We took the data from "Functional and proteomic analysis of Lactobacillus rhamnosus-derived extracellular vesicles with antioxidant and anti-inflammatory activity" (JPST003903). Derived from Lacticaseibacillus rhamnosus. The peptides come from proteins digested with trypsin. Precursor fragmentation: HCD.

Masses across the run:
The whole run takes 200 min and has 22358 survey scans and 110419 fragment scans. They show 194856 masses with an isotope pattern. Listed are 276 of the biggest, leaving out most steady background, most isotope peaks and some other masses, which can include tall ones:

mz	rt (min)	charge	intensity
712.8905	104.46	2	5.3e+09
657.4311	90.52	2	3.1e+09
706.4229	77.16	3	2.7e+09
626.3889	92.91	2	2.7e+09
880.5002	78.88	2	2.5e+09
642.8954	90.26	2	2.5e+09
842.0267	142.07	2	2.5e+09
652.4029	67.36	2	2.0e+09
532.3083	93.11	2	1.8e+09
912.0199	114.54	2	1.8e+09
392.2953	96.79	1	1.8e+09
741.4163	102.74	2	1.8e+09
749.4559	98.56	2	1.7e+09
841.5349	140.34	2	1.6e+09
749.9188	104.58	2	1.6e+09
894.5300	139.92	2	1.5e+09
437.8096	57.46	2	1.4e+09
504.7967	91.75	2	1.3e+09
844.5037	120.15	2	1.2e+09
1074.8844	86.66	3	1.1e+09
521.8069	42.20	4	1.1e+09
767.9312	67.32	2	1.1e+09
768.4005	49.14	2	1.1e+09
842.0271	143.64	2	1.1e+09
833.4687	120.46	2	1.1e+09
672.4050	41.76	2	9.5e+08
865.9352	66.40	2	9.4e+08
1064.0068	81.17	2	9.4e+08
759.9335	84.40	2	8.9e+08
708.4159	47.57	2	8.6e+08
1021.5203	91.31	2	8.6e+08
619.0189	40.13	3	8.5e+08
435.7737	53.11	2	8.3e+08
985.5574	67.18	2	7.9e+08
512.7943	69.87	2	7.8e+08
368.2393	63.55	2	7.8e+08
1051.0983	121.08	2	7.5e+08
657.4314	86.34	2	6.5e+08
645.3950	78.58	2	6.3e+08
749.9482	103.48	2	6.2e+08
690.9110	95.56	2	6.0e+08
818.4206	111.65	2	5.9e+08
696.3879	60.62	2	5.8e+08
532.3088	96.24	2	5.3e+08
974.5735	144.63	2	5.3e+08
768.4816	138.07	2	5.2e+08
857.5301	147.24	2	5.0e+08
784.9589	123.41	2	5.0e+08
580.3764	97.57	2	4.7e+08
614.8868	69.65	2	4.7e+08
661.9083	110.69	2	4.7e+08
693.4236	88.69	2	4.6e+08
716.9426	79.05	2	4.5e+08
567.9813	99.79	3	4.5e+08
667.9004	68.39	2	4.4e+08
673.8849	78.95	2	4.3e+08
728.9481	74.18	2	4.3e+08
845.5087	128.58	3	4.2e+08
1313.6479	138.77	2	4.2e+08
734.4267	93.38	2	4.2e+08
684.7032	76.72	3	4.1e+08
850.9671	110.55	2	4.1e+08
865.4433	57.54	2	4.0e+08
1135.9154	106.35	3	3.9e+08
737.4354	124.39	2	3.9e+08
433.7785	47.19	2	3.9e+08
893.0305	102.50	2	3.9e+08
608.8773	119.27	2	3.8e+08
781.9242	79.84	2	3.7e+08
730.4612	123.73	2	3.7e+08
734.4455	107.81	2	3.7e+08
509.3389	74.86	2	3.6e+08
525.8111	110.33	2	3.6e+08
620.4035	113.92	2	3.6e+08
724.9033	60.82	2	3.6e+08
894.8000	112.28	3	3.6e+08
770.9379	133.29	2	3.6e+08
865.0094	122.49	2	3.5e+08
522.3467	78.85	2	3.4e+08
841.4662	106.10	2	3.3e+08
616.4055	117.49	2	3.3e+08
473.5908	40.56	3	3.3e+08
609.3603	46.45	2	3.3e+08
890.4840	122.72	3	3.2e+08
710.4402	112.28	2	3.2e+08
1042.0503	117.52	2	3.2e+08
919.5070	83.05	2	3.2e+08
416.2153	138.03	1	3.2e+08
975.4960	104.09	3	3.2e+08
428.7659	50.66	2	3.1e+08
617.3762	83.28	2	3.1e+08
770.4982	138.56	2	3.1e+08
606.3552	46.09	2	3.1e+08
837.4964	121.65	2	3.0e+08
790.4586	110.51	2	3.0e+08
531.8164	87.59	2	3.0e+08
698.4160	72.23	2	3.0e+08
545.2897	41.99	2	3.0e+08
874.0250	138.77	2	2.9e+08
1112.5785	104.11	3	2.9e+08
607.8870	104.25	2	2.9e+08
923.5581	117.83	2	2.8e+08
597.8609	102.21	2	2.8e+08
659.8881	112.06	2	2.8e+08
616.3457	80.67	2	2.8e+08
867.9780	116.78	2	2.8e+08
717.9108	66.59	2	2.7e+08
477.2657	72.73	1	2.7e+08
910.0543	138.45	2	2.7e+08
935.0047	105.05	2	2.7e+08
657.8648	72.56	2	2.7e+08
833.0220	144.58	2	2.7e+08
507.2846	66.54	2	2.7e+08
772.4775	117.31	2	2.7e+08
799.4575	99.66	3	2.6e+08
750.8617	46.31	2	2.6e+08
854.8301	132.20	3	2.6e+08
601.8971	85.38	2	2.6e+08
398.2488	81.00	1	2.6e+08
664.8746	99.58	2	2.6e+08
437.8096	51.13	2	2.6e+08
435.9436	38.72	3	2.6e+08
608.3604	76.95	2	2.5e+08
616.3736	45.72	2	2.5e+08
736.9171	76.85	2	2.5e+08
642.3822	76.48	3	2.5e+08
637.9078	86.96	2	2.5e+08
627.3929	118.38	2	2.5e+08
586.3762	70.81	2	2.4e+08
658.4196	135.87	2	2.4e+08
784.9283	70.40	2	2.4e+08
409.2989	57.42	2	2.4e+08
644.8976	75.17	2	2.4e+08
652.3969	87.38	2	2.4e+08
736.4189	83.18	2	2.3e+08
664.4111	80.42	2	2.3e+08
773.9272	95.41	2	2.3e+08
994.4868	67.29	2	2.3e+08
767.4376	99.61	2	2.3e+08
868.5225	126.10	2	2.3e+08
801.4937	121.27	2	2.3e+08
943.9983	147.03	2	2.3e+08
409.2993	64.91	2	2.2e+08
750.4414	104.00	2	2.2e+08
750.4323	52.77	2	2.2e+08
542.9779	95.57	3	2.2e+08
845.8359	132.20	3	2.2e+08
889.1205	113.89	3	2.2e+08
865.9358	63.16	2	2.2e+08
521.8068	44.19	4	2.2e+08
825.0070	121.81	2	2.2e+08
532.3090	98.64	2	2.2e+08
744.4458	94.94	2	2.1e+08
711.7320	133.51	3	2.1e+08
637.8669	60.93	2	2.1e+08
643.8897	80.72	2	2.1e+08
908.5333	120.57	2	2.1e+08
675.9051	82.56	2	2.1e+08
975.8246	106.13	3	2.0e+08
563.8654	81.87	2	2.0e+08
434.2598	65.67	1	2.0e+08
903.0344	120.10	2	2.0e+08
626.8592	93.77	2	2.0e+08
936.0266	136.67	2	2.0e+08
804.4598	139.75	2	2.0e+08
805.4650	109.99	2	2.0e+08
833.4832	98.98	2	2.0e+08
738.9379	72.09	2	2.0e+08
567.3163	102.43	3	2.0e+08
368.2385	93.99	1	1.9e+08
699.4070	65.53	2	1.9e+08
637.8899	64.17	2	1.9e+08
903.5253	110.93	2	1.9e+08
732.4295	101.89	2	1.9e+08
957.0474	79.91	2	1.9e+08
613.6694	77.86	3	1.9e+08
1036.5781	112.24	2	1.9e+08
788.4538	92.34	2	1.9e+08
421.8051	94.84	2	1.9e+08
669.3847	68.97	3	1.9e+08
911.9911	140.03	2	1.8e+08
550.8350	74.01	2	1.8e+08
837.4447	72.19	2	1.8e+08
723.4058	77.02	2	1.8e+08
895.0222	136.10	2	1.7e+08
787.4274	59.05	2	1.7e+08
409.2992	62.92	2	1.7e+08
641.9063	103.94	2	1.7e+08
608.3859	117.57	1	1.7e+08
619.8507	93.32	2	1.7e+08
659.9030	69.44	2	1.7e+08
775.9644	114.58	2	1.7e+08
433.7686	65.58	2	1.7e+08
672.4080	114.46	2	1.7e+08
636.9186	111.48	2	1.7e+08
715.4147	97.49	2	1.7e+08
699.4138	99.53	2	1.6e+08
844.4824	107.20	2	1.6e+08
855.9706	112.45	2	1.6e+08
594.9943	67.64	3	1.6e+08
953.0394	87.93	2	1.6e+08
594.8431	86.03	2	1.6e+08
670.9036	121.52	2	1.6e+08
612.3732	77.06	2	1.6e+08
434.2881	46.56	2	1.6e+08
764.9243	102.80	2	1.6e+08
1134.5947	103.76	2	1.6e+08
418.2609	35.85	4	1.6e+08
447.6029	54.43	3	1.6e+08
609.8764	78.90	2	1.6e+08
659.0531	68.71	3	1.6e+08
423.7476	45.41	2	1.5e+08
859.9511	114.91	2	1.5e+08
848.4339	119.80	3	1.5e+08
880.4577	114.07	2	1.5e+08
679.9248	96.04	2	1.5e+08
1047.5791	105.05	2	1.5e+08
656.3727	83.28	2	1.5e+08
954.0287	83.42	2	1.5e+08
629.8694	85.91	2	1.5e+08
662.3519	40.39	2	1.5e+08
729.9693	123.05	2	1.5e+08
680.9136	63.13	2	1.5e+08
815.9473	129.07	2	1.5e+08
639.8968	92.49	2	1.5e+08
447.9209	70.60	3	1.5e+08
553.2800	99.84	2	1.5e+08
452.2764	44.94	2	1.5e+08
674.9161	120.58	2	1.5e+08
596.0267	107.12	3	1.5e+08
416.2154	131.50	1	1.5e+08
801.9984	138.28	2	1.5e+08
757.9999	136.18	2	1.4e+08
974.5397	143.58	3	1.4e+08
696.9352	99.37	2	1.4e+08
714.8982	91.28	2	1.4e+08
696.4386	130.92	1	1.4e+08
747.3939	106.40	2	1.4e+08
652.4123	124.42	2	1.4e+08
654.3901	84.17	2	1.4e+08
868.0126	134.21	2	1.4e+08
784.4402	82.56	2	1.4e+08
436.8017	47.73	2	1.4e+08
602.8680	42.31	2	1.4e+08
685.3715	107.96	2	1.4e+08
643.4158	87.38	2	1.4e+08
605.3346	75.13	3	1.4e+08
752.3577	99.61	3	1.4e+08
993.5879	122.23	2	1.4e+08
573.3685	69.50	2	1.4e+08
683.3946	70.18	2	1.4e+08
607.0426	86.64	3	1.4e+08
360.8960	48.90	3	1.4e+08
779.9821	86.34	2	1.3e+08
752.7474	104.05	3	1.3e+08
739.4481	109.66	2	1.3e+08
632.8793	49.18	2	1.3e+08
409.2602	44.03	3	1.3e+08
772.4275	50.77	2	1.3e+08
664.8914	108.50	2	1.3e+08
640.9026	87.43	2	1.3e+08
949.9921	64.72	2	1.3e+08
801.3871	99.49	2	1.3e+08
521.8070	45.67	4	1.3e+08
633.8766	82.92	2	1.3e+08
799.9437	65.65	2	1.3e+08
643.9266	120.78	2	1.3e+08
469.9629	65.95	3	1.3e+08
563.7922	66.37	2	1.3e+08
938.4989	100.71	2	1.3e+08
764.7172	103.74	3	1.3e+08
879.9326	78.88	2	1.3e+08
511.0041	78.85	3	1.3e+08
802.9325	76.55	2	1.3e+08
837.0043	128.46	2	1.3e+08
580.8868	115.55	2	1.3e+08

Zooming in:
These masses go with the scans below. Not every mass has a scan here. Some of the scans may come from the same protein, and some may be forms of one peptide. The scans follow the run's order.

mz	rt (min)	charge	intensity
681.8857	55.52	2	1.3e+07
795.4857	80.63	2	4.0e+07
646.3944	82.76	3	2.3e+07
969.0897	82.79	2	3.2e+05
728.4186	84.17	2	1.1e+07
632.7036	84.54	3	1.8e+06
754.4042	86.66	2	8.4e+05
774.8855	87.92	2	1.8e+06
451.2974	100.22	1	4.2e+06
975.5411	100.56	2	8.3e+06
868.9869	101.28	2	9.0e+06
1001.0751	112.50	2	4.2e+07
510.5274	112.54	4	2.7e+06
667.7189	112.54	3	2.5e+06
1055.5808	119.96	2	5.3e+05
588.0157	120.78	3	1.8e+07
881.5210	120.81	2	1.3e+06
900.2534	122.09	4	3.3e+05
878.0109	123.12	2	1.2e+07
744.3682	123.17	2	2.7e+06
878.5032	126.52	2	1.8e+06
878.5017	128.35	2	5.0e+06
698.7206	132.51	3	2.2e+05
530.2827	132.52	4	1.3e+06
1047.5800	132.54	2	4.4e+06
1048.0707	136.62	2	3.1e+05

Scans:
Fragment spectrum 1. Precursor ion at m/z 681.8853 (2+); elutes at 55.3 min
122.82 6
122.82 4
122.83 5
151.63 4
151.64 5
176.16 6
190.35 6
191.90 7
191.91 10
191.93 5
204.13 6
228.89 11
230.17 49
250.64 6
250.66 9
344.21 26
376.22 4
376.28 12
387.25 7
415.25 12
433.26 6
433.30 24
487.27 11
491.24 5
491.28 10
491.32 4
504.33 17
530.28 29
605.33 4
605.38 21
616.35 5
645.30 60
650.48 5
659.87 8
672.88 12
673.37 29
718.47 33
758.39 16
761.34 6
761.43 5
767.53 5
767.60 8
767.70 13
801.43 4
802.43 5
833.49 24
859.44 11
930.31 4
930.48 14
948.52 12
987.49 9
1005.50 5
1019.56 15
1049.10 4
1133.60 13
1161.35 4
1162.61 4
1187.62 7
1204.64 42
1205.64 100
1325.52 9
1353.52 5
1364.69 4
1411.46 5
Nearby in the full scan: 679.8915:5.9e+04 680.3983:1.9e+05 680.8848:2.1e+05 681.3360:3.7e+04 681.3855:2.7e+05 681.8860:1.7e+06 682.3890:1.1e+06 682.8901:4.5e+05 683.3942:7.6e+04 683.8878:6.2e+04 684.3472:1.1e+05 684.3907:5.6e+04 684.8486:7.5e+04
Sequences that fit:
* (+229.16)-NADDITAGK(+229.16) - almost certain, 99%
Peaks accounted for:
- whole tag, 230.17
- b1, 344.21
- y1, 376.28
- a2, 387.25
- b2, 415.25
- y2, 433.30
- y3, 504.33
- b3, 530.28
- y4, 605.38
- b4, 645.30
- precursor-H2O^2, 672.88
- precursor-NH3^2, 673.37
- y5, 718.47
- b5, 758.39
- y6, 833.49
- b6, 859.44
- b7, 930.48
- y7, 948.52
- b8, 987.49
- y8, 1019.56

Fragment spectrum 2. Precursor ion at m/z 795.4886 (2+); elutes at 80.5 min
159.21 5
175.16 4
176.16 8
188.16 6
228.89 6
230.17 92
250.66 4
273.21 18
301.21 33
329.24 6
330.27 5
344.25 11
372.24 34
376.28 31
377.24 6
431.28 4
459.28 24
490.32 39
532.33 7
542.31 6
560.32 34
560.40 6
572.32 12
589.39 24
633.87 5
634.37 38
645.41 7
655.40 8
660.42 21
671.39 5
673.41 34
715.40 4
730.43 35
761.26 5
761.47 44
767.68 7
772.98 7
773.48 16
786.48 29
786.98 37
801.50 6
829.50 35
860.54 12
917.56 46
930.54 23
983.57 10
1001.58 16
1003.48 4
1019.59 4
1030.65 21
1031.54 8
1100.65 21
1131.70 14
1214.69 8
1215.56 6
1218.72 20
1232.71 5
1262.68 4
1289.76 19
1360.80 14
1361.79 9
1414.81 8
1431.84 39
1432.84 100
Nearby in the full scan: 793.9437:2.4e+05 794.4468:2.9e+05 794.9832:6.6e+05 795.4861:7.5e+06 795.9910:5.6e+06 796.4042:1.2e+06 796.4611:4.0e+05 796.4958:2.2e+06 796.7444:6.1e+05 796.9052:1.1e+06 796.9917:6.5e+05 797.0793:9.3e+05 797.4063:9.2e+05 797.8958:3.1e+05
Sequences that fit:
* (+229.16)-AASTLGVTAVNK(+229.16) - almost certain, 99%
Peaks accounted for:
- whole tag, 230.17
- a1, 273.21
- b1, 301.21
- a2, 344.25
- b2, 372.24
- y1, 376.28
- a3, 431.28
- b3, 459.28
- y2, 490.32
- a4, 532.33
- b4-H2O, 542.31
- b4, 560.32
- y3, 589.39
- a5, 645.41
- b5-H2O, 655.40
- y4, 660.42
- b5, 673.41
- b6, 730.43
- y5, 761.47
- precursor-H2O^2, 786.48
- precursor-NH3^2, 786.98
- a7, 801.50
- b7, 829.50
- y6, 860.54
- y7, 917.56
- b8, 930.54
- b9-H2O, 983.57
- b9, 1001.58
- y8, 1030.65
- b10, 1100.65
- y9, 1131.70
- b11, 1214.69
- y10, 1218.72
- y11, 1289.76
Likely interfering peptide: (+229.16)-VQDVASSDLAK(+229.16), 2+, precursor 795.95. Ions: y3 560.40, b3 572.32, b4 671.39, y8 1019.59, y10 1262.68

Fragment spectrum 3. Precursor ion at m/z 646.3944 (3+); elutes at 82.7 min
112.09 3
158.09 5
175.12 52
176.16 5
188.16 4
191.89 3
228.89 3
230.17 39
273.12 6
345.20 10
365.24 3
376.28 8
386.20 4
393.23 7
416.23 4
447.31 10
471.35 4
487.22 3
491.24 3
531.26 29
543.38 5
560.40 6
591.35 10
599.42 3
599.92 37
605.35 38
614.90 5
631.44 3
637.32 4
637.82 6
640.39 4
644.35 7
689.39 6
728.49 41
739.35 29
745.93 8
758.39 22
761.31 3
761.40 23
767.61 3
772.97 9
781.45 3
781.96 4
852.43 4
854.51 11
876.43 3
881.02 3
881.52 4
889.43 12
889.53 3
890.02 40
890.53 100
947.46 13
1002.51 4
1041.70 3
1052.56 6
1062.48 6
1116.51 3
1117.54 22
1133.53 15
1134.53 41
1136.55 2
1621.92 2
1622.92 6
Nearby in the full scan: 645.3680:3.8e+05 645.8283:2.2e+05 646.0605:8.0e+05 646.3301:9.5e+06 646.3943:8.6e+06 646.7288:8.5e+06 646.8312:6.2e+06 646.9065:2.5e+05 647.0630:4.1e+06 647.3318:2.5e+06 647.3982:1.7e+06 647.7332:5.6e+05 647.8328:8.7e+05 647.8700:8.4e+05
Sequences that fit:
* (+229.16)-YSGSDLK(+229.16)PAIAK(+229.16) - almost certain, 99%
Peaks accounted for:
- whole tag, 230.17
- a1, 365.24
- y1, 376.28
- b1, 393.23
- y2, 447.31
- y6^2, 543.38
- y3, 560.40
- y7^2, 599.92
- b7^2, 605.35
- y4, 631.44
- precursor-H2O^3, 640.39
- b9^2, 689.39
- y5, 728.49
- b5, 739.35
- b10^2, 745.93
- y11^2, 772.97
- b11^2, 781.45
- b11^2 13C, 781.96
- b6, 852.43
Likely interfering peptide: (+229.16)-DADINMLDR, 2+, precursor 646.33. Ions: y1 175.12, b2 416.23, b3 531.26, b4 644.35, b5 758.39, y6 761.40, y7 876.43, b6 889.43, y8 947.46, b7 1002.51, b8 1117.54

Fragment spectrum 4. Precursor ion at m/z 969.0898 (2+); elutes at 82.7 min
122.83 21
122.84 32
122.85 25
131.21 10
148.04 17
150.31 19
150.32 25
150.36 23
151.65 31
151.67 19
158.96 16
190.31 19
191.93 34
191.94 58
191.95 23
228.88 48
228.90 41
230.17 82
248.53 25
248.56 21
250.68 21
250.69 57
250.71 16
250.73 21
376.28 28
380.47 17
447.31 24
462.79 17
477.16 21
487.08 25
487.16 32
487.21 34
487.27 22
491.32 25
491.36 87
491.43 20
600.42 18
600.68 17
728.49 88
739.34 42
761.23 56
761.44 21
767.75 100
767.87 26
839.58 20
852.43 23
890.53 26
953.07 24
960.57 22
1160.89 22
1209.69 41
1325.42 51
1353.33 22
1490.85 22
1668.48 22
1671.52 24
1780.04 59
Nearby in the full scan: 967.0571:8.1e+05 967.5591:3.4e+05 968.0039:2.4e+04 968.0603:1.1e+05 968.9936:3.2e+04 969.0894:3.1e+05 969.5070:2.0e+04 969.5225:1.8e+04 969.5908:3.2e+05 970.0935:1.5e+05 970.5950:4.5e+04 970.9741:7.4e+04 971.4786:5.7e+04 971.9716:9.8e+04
Same neutral mass as scan 3, at another charge and at about the same time. Shared peaks include that scan's b5, b6, y1, y2 and y5.
Sequences that fit:
* (+229.16)-YSGSDLK(+229.16)PAIAK(+229.16) - highly likely, 90%
Peaks accounted for:
- whole tag, 230.17
- y1, 376.28
- y2, 447.31
- y5, 728.49
- b5, 739.34
- b6, 852.43
- precursor-NH3^2, 960.57
- b7, 1209.69
- b10, 1490.85

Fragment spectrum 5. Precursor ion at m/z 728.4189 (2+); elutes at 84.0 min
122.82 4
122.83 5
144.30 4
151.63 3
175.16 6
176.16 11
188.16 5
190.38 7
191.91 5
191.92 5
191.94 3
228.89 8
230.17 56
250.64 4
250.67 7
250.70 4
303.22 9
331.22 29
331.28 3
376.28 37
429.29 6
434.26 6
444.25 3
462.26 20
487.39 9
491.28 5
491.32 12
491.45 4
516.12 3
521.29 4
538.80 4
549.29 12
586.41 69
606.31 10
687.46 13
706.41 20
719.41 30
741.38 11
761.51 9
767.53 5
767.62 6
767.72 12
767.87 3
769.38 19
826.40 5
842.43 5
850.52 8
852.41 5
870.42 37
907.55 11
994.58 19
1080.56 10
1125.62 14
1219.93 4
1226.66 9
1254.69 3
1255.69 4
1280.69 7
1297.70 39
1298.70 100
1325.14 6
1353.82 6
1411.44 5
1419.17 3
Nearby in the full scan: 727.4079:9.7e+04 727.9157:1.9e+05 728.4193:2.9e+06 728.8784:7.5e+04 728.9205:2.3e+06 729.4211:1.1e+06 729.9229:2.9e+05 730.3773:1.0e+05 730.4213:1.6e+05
Sequences that fit:
* (+229.16)-TMSGYTPLK(+229.16) - almost certain, 99%
Peaks accounted for:
- whole tag, 230.17
- a1, 303.22
- b1, 331.22
- y1, 376.28
- a2, 434.26
- b2-H2O, 444.25
- b2, 462.26
- a3, 521.29
- b3, 549.29
- y3, 586.41
- b4, 606.31
- y4, 687.46
- precursor-H2O^2, 719.41
- a5, 741.38
- b5, 769.38
- a6, 842.43
- y5, 850.52
- b6-H2O, 852.41
- b6, 870.42
- y6, 907.55
- y7, 994.58
- b8, 1080.56
- y8, 1125.62

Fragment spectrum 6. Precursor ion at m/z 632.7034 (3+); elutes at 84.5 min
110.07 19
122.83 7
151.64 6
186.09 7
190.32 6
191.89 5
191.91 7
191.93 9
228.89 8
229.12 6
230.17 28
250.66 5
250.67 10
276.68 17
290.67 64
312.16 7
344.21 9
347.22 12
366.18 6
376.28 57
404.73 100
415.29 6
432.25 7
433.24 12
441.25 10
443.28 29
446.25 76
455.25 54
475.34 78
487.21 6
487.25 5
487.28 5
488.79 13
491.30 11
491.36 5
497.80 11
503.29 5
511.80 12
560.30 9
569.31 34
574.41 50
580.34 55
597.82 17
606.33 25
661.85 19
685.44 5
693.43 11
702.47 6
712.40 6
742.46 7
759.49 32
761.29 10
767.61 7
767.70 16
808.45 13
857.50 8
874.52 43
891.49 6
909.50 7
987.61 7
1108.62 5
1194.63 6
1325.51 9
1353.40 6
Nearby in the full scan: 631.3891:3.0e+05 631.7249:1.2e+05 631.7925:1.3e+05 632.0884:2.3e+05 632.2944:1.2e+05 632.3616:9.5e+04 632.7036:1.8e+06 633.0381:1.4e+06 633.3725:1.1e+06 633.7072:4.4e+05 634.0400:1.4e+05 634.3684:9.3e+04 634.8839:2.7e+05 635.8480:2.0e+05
Sequences that fit:
* (+229.16)-NVHIDTIN(+0.98)GQVVK(+229.16) - almost certain, 99%
Peaks accounted for:
- imm. H, 110.07
- internal-GQ, 186.09
- internal-ID, 229.12
- whole tag, 230.17
- b3^2, 290.67
- b1, 344.21
- b4^2, 347.22
- internal-HID, 366.18
- y1, 376.28
- b5^2, 404.73
- a2, 415.29
- b2, 443.28
- b6-H2O^2, 446.25
- b6^2, 455.25
- y2, 475.34
- b7^2, 511.80
- b8-H2O^2, 560.30
- b8^2, 569.31
- y3, 574.41
- b3, 580.34
- b9^2, 597.82
- b10^2, 661.85
- y4-NH3, 685.44
- b4, 693.43
- y4, 702.47
- y5-NH3, 742.46
- y5, 759.49
- b5, 808.45
- y6-NH3, 857.50
- y6, 874.52
- b6-H2O, 891.49
- b6, 909.50
- y7, 987.61
- b9, 1194.63

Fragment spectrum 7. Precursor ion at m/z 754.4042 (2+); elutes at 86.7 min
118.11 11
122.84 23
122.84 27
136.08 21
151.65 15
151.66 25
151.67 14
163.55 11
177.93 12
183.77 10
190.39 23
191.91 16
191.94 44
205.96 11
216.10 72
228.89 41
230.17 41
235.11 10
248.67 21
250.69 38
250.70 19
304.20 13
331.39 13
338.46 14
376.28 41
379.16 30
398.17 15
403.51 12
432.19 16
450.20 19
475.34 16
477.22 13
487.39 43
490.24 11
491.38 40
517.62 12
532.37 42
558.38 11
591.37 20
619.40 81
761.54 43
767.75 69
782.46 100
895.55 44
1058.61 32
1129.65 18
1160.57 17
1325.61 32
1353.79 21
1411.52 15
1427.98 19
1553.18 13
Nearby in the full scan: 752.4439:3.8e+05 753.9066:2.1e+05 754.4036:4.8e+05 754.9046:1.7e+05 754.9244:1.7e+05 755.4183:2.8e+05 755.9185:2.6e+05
Sequences that fit:
* SQYAYLYSGVK(+229.16) - almost certain, 99%
Peaks accounted for:
- imm. Y, 136.08
- b2, 216.10
- whole tag, 230.17
- y1, 376.28
- b3, 379.16
- internal-YAY, 398.17
- b4-H2O, 432.19
- b4, 450.20
- y2, 475.34
- y3, 532.37
- y4, 619.40
- y5, 782.46
- y6, 895.55
- y7, 1058.61
- y8, 1129.65

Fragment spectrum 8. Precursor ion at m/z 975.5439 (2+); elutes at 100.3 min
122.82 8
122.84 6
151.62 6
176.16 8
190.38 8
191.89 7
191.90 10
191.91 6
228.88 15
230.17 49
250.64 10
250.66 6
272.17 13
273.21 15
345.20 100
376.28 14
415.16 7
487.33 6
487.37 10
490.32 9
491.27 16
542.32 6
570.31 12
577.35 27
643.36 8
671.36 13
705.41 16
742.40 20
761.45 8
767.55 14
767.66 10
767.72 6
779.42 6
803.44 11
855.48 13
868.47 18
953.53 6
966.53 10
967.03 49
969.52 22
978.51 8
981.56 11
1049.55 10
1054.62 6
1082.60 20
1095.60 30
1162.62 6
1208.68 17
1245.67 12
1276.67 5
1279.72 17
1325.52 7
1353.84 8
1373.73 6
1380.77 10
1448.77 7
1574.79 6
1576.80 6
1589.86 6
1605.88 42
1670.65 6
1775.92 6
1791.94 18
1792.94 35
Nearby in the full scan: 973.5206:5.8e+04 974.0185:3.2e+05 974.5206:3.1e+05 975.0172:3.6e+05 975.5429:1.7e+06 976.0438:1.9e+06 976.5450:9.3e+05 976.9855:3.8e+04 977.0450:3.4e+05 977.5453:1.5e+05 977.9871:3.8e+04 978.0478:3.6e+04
Sequences that fit:
* (+229.16)-DPQTALNLYQSNK(+229.16) - almost certain, 99%
Peaks accounted for:
- whole tag, 230.17
- b1, 345.20
- y1, 376.28
- y2, 490.32
- a3, 542.32
- b3, 570.31
- y3, 577.35
- a4, 643.36
- b4, 671.36
- y4, 705.41
- b5, 742.40
- y12^2, 803.44
- b6, 855.48
- y5, 868.47
- precursor-H2O^2, 966.53
- precursor-NH3^2, 967.03
- b7, 969.52
- y6, 981.56
- b8, 1082.60
- y7, 1095.60
- y8, 1208.68
- b9, 1245.67
- y9, 1279.72
- b10, 1373.73
- y10, 1380.77
- b12, 1574.79
- y12, 1605.88

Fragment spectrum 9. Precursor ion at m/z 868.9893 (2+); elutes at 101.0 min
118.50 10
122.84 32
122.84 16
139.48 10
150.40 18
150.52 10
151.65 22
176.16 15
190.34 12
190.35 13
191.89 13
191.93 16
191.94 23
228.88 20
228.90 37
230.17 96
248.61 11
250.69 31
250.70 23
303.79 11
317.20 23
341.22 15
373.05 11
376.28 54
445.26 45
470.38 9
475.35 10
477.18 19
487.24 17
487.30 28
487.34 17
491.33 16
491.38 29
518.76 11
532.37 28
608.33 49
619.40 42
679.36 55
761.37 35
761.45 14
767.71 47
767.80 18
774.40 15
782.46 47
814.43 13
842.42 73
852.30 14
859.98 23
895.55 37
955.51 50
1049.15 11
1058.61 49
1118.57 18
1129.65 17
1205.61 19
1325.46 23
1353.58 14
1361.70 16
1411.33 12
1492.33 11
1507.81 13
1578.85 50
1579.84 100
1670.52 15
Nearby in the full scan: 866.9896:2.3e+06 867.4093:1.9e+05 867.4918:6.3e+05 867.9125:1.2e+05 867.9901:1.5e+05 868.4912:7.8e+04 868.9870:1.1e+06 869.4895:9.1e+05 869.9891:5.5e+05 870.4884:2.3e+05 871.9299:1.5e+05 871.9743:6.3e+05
Against scan 7, the neutral mass is about 229.17 Da heavier. Shared peaks include that scan's y1, y3, y4, y5, y6, y7 and y8. Shifted by that mass: that scan's b2 to 445.26, b3 to 608.33, b4 to 679.36.
Sequences that fit:
* (+229.16)-SQYAYLYSGVK(+229.16) - almost certain, 99%
Peaks accounted for:
- whole tag, 230.17
- b1, 317.20
- y1, 376.28
- b2, 445.26
- y3, 532.37
- b3, 608.33
- y4, 619.40
- b4, 679.36
- y5, 782.46
- a5, 814.43
- b5, 842.42
- precursor-H2O^2, 859.98
- y6, 895.55
- b6, 955.51
- y7, 1058.61
- b7, 1118.57
- y8, 1129.65
- b8, 1205.61
- b10, 1361.70

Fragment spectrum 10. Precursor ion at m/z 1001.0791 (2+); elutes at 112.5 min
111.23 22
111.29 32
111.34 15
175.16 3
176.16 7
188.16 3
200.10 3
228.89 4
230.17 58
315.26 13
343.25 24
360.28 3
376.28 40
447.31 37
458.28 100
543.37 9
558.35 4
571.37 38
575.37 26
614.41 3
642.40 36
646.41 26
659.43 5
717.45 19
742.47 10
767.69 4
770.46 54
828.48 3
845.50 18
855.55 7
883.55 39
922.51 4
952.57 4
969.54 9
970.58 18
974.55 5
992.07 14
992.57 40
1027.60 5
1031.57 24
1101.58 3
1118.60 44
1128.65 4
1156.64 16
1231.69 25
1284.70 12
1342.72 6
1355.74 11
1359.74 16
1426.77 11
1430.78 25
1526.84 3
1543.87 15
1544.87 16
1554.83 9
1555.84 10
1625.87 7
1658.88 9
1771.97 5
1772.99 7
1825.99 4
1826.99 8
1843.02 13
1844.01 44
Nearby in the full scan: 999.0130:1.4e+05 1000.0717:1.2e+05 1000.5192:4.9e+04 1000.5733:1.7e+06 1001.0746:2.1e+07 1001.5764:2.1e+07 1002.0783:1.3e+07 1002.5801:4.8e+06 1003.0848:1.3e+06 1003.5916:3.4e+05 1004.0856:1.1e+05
Sequences that fit:
* (+229.16)-LDIAQLSGEQAAQAK(+229.16) - almost certain, 99%
Peaks accounted for:
- internal-AQ, 200.10
- whole tag, 230.17
- a1, 315.26
- b1, 343.25
- y1, 376.28
- y2, 447.31
- b2, 458.28
- a3, 543.37
- y3-NH3, 558.35
- b3, 571.37
- y3, 575.37
- a4, 614.41
- b4, 642.40
- y4, 646.41
- y5, 717.45
- a5, 742.47
- b5, 770.46
- y6-NH3, 828.48
- y6, 845.50
- a6, 855.55
- b6, 883.55
- b7-H2O, 952.57
- b7, 970.58
- y7, 974.55
- precursor-H2O^2, 992.07
- precursor-NH3^2, 992.57
- b8, 1027.60
- y8, 1031.57
- y9-NH3, 1101.58
- y9, 1118.60
- a9, 1128.65
- b9, 1156.64
- y10, 1231.69
- b10, 1284.70
- y11-NH3, 1342.72
- b11, 1355.74
- y11, 1359.74
- b12, 1426.77
- y12, 1430.78
- y13-NH3, 1526.84
- y13, 1543.87
- y13 13C, 1544.87
- b13, 1554.83
- b13 13C, 1555.84
- b14, 1625.87
- y14, 1658.88

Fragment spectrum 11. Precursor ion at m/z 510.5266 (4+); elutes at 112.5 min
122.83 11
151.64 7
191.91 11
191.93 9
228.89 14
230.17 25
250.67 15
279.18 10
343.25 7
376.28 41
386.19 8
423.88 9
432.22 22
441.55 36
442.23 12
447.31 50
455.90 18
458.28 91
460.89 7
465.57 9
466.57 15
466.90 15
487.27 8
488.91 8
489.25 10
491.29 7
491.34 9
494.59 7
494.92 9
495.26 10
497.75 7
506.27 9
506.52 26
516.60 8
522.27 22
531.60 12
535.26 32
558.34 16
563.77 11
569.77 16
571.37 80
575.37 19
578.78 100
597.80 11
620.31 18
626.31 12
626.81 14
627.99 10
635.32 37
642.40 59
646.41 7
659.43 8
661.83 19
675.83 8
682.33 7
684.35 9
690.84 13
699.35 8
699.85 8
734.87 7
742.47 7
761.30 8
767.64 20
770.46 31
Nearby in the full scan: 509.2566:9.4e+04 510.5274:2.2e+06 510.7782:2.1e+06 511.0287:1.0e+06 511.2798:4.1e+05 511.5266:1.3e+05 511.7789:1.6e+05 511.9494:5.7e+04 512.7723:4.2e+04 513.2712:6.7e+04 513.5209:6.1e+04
Against scan 10, this peptide measures about 37.93 Da heavier. Recurring here: that scan's b2, b3, b4, b5, y1, y2, y3 and y4.
Sequences that fit:
* (+229.16)-LDIAQLSGEQAAQAK(+229.16) and a calcium ion in place of two protons (+37.947 Da), position not fixed by the fragments - highly likely, 90%
Peaks accounted for:
- whole tag, 230.17
- b1, 343.25
- y1, 376.28
- y2, 447.31
- b2, 458.28
- y7-H2O^2, 497.75
- precursor-NH3^4, 506.27
- y8^2, 535.26
- y3-NH3, 558.34
- y9-H2O^2, 569.77
- b3, 571.37
- y3, 575.37
- y9^2, 578.78
- y10-H2O^2, 626.31
- y10-H2O^2 13C, 626.81
- y10^2, 635.32
- b4, 642.40
- y4, 646.41
- y11-NH3^2, 690.84
- y11^2, 699.35
- y11^2 13C, 699.85
- y12^2, 734.87
- a5, 742.47
- b5, 770.46

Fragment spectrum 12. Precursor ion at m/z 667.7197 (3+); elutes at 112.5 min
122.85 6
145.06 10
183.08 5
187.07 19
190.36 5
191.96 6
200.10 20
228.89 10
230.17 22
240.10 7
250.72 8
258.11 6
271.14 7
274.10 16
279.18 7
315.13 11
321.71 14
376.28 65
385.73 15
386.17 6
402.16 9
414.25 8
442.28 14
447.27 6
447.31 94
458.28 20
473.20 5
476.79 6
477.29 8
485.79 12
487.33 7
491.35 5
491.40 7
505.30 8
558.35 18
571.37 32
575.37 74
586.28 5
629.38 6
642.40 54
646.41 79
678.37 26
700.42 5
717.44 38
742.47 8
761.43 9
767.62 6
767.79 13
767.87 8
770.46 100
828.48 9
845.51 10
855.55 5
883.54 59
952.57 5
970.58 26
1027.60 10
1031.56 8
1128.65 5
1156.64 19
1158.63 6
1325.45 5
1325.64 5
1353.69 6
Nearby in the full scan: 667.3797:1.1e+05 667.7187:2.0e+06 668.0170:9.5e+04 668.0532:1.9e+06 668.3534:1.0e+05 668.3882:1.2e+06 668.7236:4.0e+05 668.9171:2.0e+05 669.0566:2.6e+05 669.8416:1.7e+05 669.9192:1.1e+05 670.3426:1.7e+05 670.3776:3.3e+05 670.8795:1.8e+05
Same neutral mass as scan 10, at another charge and at about the same time. Shared peaks include scan 10's b9, y1, y2, y3, y4, y5, y6 and y8.
Sequences that fit:
* (+229.16)-LDIAQLSGEQAAQAK(+229.16) - almost certain, 99%
Peaks accounted for:
- internal-SG, 145.06
- internal-GE, 187.07
- internal-AQ, 200.10
- whole tag, 230.17
- internal-EQ-H2O, 240.10
- internal-EQ, 258.11
- internal-QAA, 271.14
- internal-SGE, 274.10
- internal-GEQ, 315.13
- y1, 376.28
- internal-GEQA, 386.17
- internal-SGEQ, 402.16
- y2, 447.31
- b2, 458.28
- y3-NH3, 558.35
- b3, 571.37
- y3, 575.37
- y4-NH3, 629.38
- b4, 642.40
- y4, 646.41
- y5-NH3, 700.42
- y5, 717.44
- a5, 742.47
- b5, 770.46
- y6-NH3, 828.48
- y6, 845.51
- a6, 855.55
- b6, 883.54
- b7-H2O, 952.57
- b7, 970.58
- b8, 1027.60
- y8, 1031.56
- a9, 1128.65
- b9, 1156.64

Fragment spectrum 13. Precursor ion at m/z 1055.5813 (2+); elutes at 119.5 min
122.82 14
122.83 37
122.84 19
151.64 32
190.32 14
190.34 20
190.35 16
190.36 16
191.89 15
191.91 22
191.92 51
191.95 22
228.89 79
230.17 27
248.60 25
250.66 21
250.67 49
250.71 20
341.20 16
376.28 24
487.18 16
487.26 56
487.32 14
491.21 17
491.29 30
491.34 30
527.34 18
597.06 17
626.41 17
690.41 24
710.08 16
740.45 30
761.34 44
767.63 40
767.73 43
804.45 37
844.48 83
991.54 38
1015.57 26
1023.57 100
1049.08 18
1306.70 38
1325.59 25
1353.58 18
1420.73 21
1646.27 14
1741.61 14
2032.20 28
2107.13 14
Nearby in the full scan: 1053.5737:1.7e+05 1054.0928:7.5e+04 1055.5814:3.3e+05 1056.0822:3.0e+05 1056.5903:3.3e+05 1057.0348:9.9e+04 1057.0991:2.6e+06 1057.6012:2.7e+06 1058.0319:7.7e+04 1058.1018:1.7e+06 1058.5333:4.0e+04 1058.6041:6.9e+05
Sequences that fit:
* (+229.16)-TM(+15.99)LVNPAFFPQNEK(+229.16) - highly likely, 90%
Peaks accounted for:
- whole tag, 230.17
- y1, 376.28
- b3-CH4SO, 527.34
- b4-CH4SO, 626.41
- b4, 690.41
- b5-CH4SO, 740.45
- b5, 804.45
- y5, 844.48
- y6, 991.54
- precursor-CH4SO^2, 1023.57
- y9, 1306.70

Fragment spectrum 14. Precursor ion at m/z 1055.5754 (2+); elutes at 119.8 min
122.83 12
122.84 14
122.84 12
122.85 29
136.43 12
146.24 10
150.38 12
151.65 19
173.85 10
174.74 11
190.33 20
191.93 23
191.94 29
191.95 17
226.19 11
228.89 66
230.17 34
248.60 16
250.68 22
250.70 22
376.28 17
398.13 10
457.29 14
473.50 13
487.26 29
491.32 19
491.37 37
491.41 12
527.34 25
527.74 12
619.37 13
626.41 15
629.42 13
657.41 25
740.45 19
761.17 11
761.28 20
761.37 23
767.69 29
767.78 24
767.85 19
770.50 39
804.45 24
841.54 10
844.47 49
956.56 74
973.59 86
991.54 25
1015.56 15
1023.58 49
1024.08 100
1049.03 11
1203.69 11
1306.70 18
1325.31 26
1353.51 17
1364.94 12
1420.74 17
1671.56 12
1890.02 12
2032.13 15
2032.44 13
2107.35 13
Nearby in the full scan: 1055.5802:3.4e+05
The same precursor as scan 13 and at about the same time. The peaks in common include scan 13's b5, y1, y5, y6 and y9.
Sequences that fit:
* (+229.16)-TM(+15.99)LVNPAFFPQNEK(+229.16) - highly likely, 90%
Peaks accounted for:
- whole tag, 230.17
- y1, 376.28
- b3-CH4SO, 527.34
- y3, 619.37
- b4-CH4SO, 626.41
- b5-CH4SO, 740.45
- b5, 804.45
- y5, 844.47
- y6, 991.54
- precursor-CH4SO^2, 1023.58
- precursor-CH4SO^2 13C, 1024.08
- y9, 1306.70
- y10, 1420.74

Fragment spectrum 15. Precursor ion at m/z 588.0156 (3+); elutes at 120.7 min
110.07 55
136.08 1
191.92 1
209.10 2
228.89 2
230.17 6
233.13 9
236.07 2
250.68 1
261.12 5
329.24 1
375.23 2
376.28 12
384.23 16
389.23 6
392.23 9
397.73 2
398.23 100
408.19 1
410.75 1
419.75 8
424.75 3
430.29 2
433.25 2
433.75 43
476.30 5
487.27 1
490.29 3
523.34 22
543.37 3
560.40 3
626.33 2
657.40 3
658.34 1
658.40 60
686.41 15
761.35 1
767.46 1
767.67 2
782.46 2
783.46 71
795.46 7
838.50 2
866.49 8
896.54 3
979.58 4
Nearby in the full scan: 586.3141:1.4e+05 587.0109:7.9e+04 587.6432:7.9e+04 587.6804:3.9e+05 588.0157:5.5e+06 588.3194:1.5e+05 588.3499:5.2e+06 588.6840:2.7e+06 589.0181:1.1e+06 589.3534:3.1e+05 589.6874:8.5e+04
Sequences that fit:
* (+229.16)-VTLDHAIPYFK(+229.16) - almost certain, 99%
Peaks accounted for:
- imm. H, 110.07
- imm. Y, 136.08
- internal-HA, 209.10
- whole tag, 230.17
- internal-PY-CO, 233.13
- internal-PY, 261.12
- b1, 329.24
- y1, 376.28
- b5-H2O^2, 389.23
- y4^2, 392.23
- b5^2, 398.23
- internal-PYF, 408.19
- b6-H2O^2, 424.75
- b2, 430.29
- b6^2, 433.75
- b7^2, 490.29
- y2, 523.34
- b3, 543.37
- b4, 658.40
- y3, 686.41
- a5, 767.46
- y4, 783.46
- b5, 795.46
- a6, 838.50
- b6, 866.49
- y5, 896.54
- b7, 979.58

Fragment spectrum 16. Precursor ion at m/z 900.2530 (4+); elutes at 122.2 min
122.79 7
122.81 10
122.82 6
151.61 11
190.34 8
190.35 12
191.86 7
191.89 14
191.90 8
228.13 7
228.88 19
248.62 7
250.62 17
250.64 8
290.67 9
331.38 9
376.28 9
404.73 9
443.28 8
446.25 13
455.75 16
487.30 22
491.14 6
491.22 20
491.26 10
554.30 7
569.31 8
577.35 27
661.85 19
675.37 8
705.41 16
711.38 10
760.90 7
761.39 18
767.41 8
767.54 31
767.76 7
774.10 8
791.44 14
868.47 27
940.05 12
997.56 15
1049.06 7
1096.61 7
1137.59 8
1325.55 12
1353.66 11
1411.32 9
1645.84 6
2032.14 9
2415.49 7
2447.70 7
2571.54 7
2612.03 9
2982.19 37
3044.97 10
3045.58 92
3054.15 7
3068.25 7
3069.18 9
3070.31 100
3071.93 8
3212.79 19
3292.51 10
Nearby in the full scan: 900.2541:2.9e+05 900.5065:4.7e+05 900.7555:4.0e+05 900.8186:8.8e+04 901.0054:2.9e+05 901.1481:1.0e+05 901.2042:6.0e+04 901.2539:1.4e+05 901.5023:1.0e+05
Relative to scan 6, the neutral mass is about 1701.89 Da heavier. The peaks in common include that scan's b2, b3^2, b5^2, b8^2, b10^2 and y1.
Sequences that fit:
* (+229.16)-NVHIDTIN(+0.98)GQVVK(+229.16)DPQTALNLYQSNK(+229.16) - more likely than not, 80%
Peaks accounted for:
- b3^2, 290.67
- y1, 376.28
- b5^2, 404.73
- b2, 443.28
- b6-H2O^2, 446.25
- b8^2, 569.31
- y3, 577.35
- b10^2, 661.85
- y4, 705.41
- b11^2, 711.38
- b5-NH3, 791.44
- y5, 868.47

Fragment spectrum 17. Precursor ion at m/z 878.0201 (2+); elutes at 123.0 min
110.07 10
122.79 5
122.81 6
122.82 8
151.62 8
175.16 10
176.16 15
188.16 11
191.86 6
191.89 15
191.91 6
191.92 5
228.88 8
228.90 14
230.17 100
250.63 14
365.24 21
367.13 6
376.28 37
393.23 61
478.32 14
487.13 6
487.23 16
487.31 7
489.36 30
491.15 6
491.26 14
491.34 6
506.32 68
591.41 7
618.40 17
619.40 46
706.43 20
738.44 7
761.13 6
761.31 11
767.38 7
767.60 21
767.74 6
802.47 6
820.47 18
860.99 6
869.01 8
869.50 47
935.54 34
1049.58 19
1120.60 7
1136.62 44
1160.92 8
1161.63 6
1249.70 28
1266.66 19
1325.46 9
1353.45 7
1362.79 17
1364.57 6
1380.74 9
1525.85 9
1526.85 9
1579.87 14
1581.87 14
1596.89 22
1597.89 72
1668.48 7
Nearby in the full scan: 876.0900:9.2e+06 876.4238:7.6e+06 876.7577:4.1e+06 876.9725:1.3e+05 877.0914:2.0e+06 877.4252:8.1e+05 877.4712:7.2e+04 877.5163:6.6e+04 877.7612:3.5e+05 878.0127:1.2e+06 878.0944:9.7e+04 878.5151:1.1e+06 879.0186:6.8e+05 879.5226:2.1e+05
Sequences that fit:
* (+229.16)-YLLSNGPYELK(+229.16) - highly likely, 90%
Peaks accounted for:
- whole tag, 230.17
- a1, 365.24
- y1, 376.28
- b1, 393.23
- a2, 478.32
- y2, 489.36
- b2, 506.32
- a3, 591.41
- y3, 618.40
- b3, 619.40
- b4, 706.43
- b5-H2O, 802.47
- b5, 820.47
- precursor-H2O^2, 869.01
- precursor-NH3^2, 869.50
- y6, 935.54
- y7, 1049.58
- y8, 1136.62
- y9, 1249.70
- b9, 1266.66
- y10, 1362.79

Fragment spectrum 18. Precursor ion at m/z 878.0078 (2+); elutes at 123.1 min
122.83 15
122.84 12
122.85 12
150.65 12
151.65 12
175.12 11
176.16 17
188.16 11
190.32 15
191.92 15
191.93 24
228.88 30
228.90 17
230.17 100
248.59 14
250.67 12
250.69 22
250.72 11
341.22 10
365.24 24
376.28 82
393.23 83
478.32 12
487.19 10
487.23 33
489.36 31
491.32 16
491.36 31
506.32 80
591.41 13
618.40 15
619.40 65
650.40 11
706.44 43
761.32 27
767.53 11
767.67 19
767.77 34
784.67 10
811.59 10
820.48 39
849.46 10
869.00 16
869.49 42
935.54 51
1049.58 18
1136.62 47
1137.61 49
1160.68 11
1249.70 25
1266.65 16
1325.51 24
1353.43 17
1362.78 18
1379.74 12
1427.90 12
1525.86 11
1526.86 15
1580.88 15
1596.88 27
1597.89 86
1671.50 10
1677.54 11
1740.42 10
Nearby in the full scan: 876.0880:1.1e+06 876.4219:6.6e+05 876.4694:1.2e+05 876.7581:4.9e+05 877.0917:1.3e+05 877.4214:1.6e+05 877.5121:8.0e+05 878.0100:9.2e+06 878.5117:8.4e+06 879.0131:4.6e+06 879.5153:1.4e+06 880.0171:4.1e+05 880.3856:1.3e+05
Same precursor as scan 17 and at about the same time. The peaks in common include scan 17's y1, y2, y3, y6, y7, y8, y9 and y10.
Sequences that fit:
* (+229.16)-YLLSNGPYELK(+229.16) - almost certain, 98%
Peaks accounted for:
- whole tag, 230.17
- a1, 365.24
- y1, 376.28
- b1, 393.23
- a2, 478.32
- y2, 489.36
- b2, 506.32
- a3, 591.41
- y3, 618.40
- b3, 619.40
- b4, 706.44
- b5, 820.48
- precursor-H2O^2, 869.00
- precursor-NH3^2, 869.49
- y6, 935.54
- y7, 1049.58
- y8, 1136.62
- b8, 1137.61
- y9, 1249.70
- b9, 1266.65
- y10, 1362.78
- b10, 1379.74

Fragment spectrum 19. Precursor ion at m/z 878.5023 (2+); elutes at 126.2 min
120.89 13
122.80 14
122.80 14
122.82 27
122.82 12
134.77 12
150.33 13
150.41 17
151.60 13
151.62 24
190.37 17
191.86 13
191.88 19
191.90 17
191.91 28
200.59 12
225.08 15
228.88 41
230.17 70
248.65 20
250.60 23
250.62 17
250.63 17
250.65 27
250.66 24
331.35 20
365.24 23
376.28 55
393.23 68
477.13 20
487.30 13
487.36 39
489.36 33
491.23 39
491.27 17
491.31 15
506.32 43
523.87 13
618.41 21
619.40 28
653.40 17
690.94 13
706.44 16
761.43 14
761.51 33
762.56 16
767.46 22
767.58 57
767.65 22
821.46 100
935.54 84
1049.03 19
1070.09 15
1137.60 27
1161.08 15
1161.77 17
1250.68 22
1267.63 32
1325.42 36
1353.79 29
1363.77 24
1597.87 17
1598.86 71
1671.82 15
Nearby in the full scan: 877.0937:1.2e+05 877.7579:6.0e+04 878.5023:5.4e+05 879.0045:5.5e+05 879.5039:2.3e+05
Relative to scan 17, this peptide measures about 0.96 Da heavier. The peaks in common include that scan's b1, b2, b3, b4, y1, y2, y3 and y6. Shifted by that mass: that scan's b9 to 1267.63, y8 to 1137.60, y9 to 1250.68, y10 to 1363.77.
Sequences that fit:
* (+229.16)-YLLSN(+0.98)GPYELK(+229.16) - almost certain, 99%
Peaks accounted for:
- whole tag, 230.17
- a1, 365.24
- y1, 376.28
- b1, 393.23
- y2, 489.36
- b2, 506.32
- y3, 618.41
- b3, 619.40
- b4, 706.44
- b5, 821.46
- y6, 935.54
- y8, 1137.60
- y9, 1250.68
- b9, 1267.63
- y10, 1363.77

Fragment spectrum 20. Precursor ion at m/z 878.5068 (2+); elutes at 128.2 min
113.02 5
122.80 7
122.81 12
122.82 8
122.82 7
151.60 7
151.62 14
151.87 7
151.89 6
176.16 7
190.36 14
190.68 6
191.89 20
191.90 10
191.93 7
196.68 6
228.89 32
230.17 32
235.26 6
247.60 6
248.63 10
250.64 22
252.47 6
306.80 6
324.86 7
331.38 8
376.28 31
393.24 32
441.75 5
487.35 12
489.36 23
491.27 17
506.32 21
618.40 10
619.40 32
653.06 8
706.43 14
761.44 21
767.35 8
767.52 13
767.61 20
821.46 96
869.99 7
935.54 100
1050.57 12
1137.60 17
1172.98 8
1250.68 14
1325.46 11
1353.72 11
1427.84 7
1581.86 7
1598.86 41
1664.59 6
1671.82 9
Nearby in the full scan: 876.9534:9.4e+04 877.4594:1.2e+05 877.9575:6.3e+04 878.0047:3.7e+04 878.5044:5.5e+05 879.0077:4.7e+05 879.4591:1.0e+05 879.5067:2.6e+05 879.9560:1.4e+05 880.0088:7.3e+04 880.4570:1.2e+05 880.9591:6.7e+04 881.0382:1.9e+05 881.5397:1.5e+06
Same precursor as scan 19, but 2 min later. The peaks in common include that scan's b4, b5, y1, y2, y3, y6, y8 and y9.
Sequences that fit:
* (+229.16)-YLLSN(+0.98)GPYELK(+229.16) - almost certain, 99%
Peaks accounted for:
- whole tag, 230.17
- y1, 376.28
- b1, 393.24
- y2, 489.36
- b2, 506.32
- y3, 618.40
- b3, 619.40
- b4, 706.43
- b5, 821.46
- precursor-NH3^2, 869.99
- y6, 935.54
- y7, 1050.57
- y8, 1137.60
- y9, 1250.68

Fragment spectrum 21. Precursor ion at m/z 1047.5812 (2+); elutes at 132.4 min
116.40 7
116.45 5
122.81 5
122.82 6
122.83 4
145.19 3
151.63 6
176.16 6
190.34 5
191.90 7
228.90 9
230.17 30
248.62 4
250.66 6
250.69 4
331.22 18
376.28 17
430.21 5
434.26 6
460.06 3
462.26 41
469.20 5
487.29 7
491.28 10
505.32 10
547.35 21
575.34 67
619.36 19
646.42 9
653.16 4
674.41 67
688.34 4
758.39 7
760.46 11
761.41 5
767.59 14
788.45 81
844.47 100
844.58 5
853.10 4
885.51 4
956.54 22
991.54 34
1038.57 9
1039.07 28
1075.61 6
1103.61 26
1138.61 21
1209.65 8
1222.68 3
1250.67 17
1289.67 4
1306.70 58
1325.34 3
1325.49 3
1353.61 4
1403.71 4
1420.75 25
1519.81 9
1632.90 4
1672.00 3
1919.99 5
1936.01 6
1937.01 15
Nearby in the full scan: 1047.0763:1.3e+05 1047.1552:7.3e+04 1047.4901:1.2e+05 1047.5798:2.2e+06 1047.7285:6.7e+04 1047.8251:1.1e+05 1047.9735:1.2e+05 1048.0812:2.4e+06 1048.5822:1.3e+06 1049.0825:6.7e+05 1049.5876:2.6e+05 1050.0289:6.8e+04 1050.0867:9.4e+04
Relative to scan 14, this peptide measures about 15.99 Da lighter. The peaks in common include scan 14's y1, y3, y5, y6, y9 and y10. Moved by the same mass: that scan's b5 to 788.45.
Sequences that fit:
* (+229.16)-TMLVNPAFFPQNEK(+229.16) - almost certain, 99%
Peaks accounted for:
- whole tag, 230.17
- b1, 331.22
- y1, 376.28
- internal-NPAF, 430.21
- a2, 434.26
- b2, 462.26
- internal-PQNE, 469.20
- y2, 505.32
- a3, 547.35
- b3, 575.34
- y3, 619.36
- a4, 646.42
- b4, 674.41
- internal-PAFFPQ, 688.34
- a5, 760.46
- b5, 788.45
- y5, 844.47
- b6, 885.51
- b7, 956.54
- y6, 991.54
- precursor-H2O^2, 1038.57
- precursor-NH3^2, 1039.07
- a8, 1075.61
- b8, 1103.61
- y7, 1138.61
- y8, 1209.65
- a9, 1222.68
- b9, 1250.67
- y9-NH3, 1289.67
- y9, 1306.70
- y10-NH3, 1403.71
- y10, 1420.75
- y11, 1519.81
- y12, 1632.90

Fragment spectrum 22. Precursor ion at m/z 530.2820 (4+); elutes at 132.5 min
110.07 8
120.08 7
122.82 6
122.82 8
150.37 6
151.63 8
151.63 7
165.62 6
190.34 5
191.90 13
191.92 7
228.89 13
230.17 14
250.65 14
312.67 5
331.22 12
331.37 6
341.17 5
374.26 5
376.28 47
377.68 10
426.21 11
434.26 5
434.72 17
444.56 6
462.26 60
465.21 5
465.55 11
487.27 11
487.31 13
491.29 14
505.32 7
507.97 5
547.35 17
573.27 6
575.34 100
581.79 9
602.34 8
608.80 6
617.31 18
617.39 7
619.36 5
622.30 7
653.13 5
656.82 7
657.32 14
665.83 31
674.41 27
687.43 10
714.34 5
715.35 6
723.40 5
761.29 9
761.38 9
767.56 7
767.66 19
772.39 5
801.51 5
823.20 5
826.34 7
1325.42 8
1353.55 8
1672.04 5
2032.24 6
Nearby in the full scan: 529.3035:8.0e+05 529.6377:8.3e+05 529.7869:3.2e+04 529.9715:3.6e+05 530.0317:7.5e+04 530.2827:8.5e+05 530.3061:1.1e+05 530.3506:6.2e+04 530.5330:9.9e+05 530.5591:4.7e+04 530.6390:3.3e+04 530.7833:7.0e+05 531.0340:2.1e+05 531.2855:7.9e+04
Sequences that fit: no reliable match

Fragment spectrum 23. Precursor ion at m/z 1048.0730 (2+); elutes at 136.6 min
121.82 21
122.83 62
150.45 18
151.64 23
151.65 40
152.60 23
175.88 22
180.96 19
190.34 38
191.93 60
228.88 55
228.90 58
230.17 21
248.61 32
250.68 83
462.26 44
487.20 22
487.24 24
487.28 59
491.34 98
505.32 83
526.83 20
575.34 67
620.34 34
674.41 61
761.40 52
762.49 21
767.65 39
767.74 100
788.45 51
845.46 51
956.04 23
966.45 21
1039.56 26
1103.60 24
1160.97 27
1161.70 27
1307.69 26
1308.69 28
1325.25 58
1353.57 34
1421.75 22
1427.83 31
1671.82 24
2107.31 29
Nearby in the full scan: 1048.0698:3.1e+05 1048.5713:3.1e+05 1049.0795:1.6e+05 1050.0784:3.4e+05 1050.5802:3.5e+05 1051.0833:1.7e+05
Compared with scan 21, the neutral mass is about 0.98 Da heavier. Shared peaks include scan 21's b2, b3, b4, b5, b8 and y2. Moved by the same mass: scan 21's y3 to 620.34, y5 to 845.46, y9 to 1307.69.
Sequences that fit:
* (+229.16)-TMLVNPAFFPQN(+0.98)EK(+229.16) - almost certain, 99%
Peaks accounted for:
- whole tag, 230.17
- b2, 462.26
- y2, 505.32
- b3, 575.34
- y3, 620.34
- b4, 674.41
- b5, 788.45
- y5, 845.46
- precursor-NH3^2, 1039.56
- b8, 1103.60
- y9, 1307.69
- y9 13C, 1308.69

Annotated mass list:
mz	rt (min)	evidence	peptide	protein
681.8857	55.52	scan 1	(+229.16)-NADDITAGK(+229.16)	Peptide ABC transporter substrate-binding protein (A0A853J5K3)
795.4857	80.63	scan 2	(+229.16)-AASTLGVTAVNK(+229.16)	Peptide ABC transporter substrate-binding protein (A0A853J5K3)
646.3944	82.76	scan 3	(+229.16)-YSGSDLK(+229.16)PAIAK(+229.16)	Peptide ABC transporter substrate-binding protein (A0A853J5K3)
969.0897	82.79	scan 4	(+229.16)-YSGSDLK(+229.16)PAIAK(+229.16)	Peptide ABC transporter substrate-binding protein (A0A853J5K3)
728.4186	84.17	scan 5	(+229.16)-TMSGYTPLK(+229.16)	Peptide ABC transporter substrate-binding protein (A0A853J5K3)
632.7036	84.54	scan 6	(+229.16)-NVHIDTIN(+0.98)GQVVK(+229.16)	Peptide ABC transporter substrate-binding protein (A0A853J5K3)
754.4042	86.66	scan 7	SQYAYLYSGVK(+229.16)	Peptide ABC transporter substrate-binding protein (A0A853J5K3)
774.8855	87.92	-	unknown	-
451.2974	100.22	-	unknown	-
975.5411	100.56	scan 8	(+229.16)-DPQTALNLYQSNK(+229.16)	Peptide ABC transporter substrate-binding protein (A0A853J5K3)
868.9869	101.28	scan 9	(+229.16)-SQYAYLYSGVK(+229.16)	Peptide ABC transporter substrate-binding protein (A0A853J5K3)
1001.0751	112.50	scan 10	(+229.16)-LDIAQLSGEQAAQAK(+229.16)	Peptide ABC transporter substrate-binding protein (A0A853J5K3)
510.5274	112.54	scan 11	(+229.16)-LDIAQLSGEQAAQAK(+229.16) + a calcium ion in place of two protons (+37.947 Da) (site open)	Peptide ABC transporter substrate-binding protein (A0A853J5K3)
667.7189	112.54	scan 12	(+229.16)-LDIAQLSGEQAAQAK(+229.16)	Peptide ABC transporter substrate-binding protein (A0A853J5K3)
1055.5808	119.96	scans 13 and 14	(+229.16)-TM(+15.99)LVNPAFFPQNEK(+229.16)	Peptide ABC transporter substrate-binding protein (A0A853J5K3)
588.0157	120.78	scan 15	(+229.16)-VTLDHAIPYFK(+229.16)	Peptide ABC transporter substrate-binding protein (A0A853J5K3)
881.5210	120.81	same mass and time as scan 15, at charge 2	(+229.16)-VTLDHAIPYFK(+229.16)	Peptide ABC transporter substrate-binding protein (A0A853J5K3)
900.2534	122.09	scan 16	(+229.16)-NVHIDTIN(+0.98)GQVVK(+229.16)DPQTALNLYQSNK(+229.16) (uncertain)	Peptide ABC transporter substrate-binding protein (A0A853J5K3), if the peptide is right
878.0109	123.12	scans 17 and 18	(+229.16)-YLLSNGPYELK(+229.16)	Peptide ABC transporter substrate-binding protein (A0A853J5K3)
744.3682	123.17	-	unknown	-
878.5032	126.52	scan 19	(+229.16)-YLLSN(+0.98)GPYELK(+229.16)	Peptide ABC transporter substrate-binding protein (A0A853J5K3)
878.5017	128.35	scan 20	(+229.16)-YLLSN(+0.98)GPYELK(+229.16)	Peptide ABC transporter substrate-binding protein (A0A853J5K3)
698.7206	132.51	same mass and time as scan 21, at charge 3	(+229.16)-TMLVNPAFFPQNEK(+229.16)	Peptide ABC transporter substrate-binding protein (A0A853J5K3)
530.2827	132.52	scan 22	unknown	-
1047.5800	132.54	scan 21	(+229.16)-TMLVNPAFFPQNEK(+229.16)	Peptide ABC transporter substrate-binding protein (A0A853J5K3)
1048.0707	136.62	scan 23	(+229.16)-TMLVNPAFFPQN(+0.98)EK(+229.16)	Peptide ABC transporter substrate-binding protein (A0A853J5K3)

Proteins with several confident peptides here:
- Scans 1, 2, 3, 4, 5, 6, 7, 8, 9, 10, 11, 12, 13, 14, 15, 17, 18, 19, 20, 21 and 23: 11 peptides of Peptide ABC transporter substrate-binding protein (BWR10_09865, A0A853J5K3). These scans cover residues 69-80, 126-145, 147-158, 163-187, 202-212 and 234-283 of its 539 residues. Scan 16 may belong here too.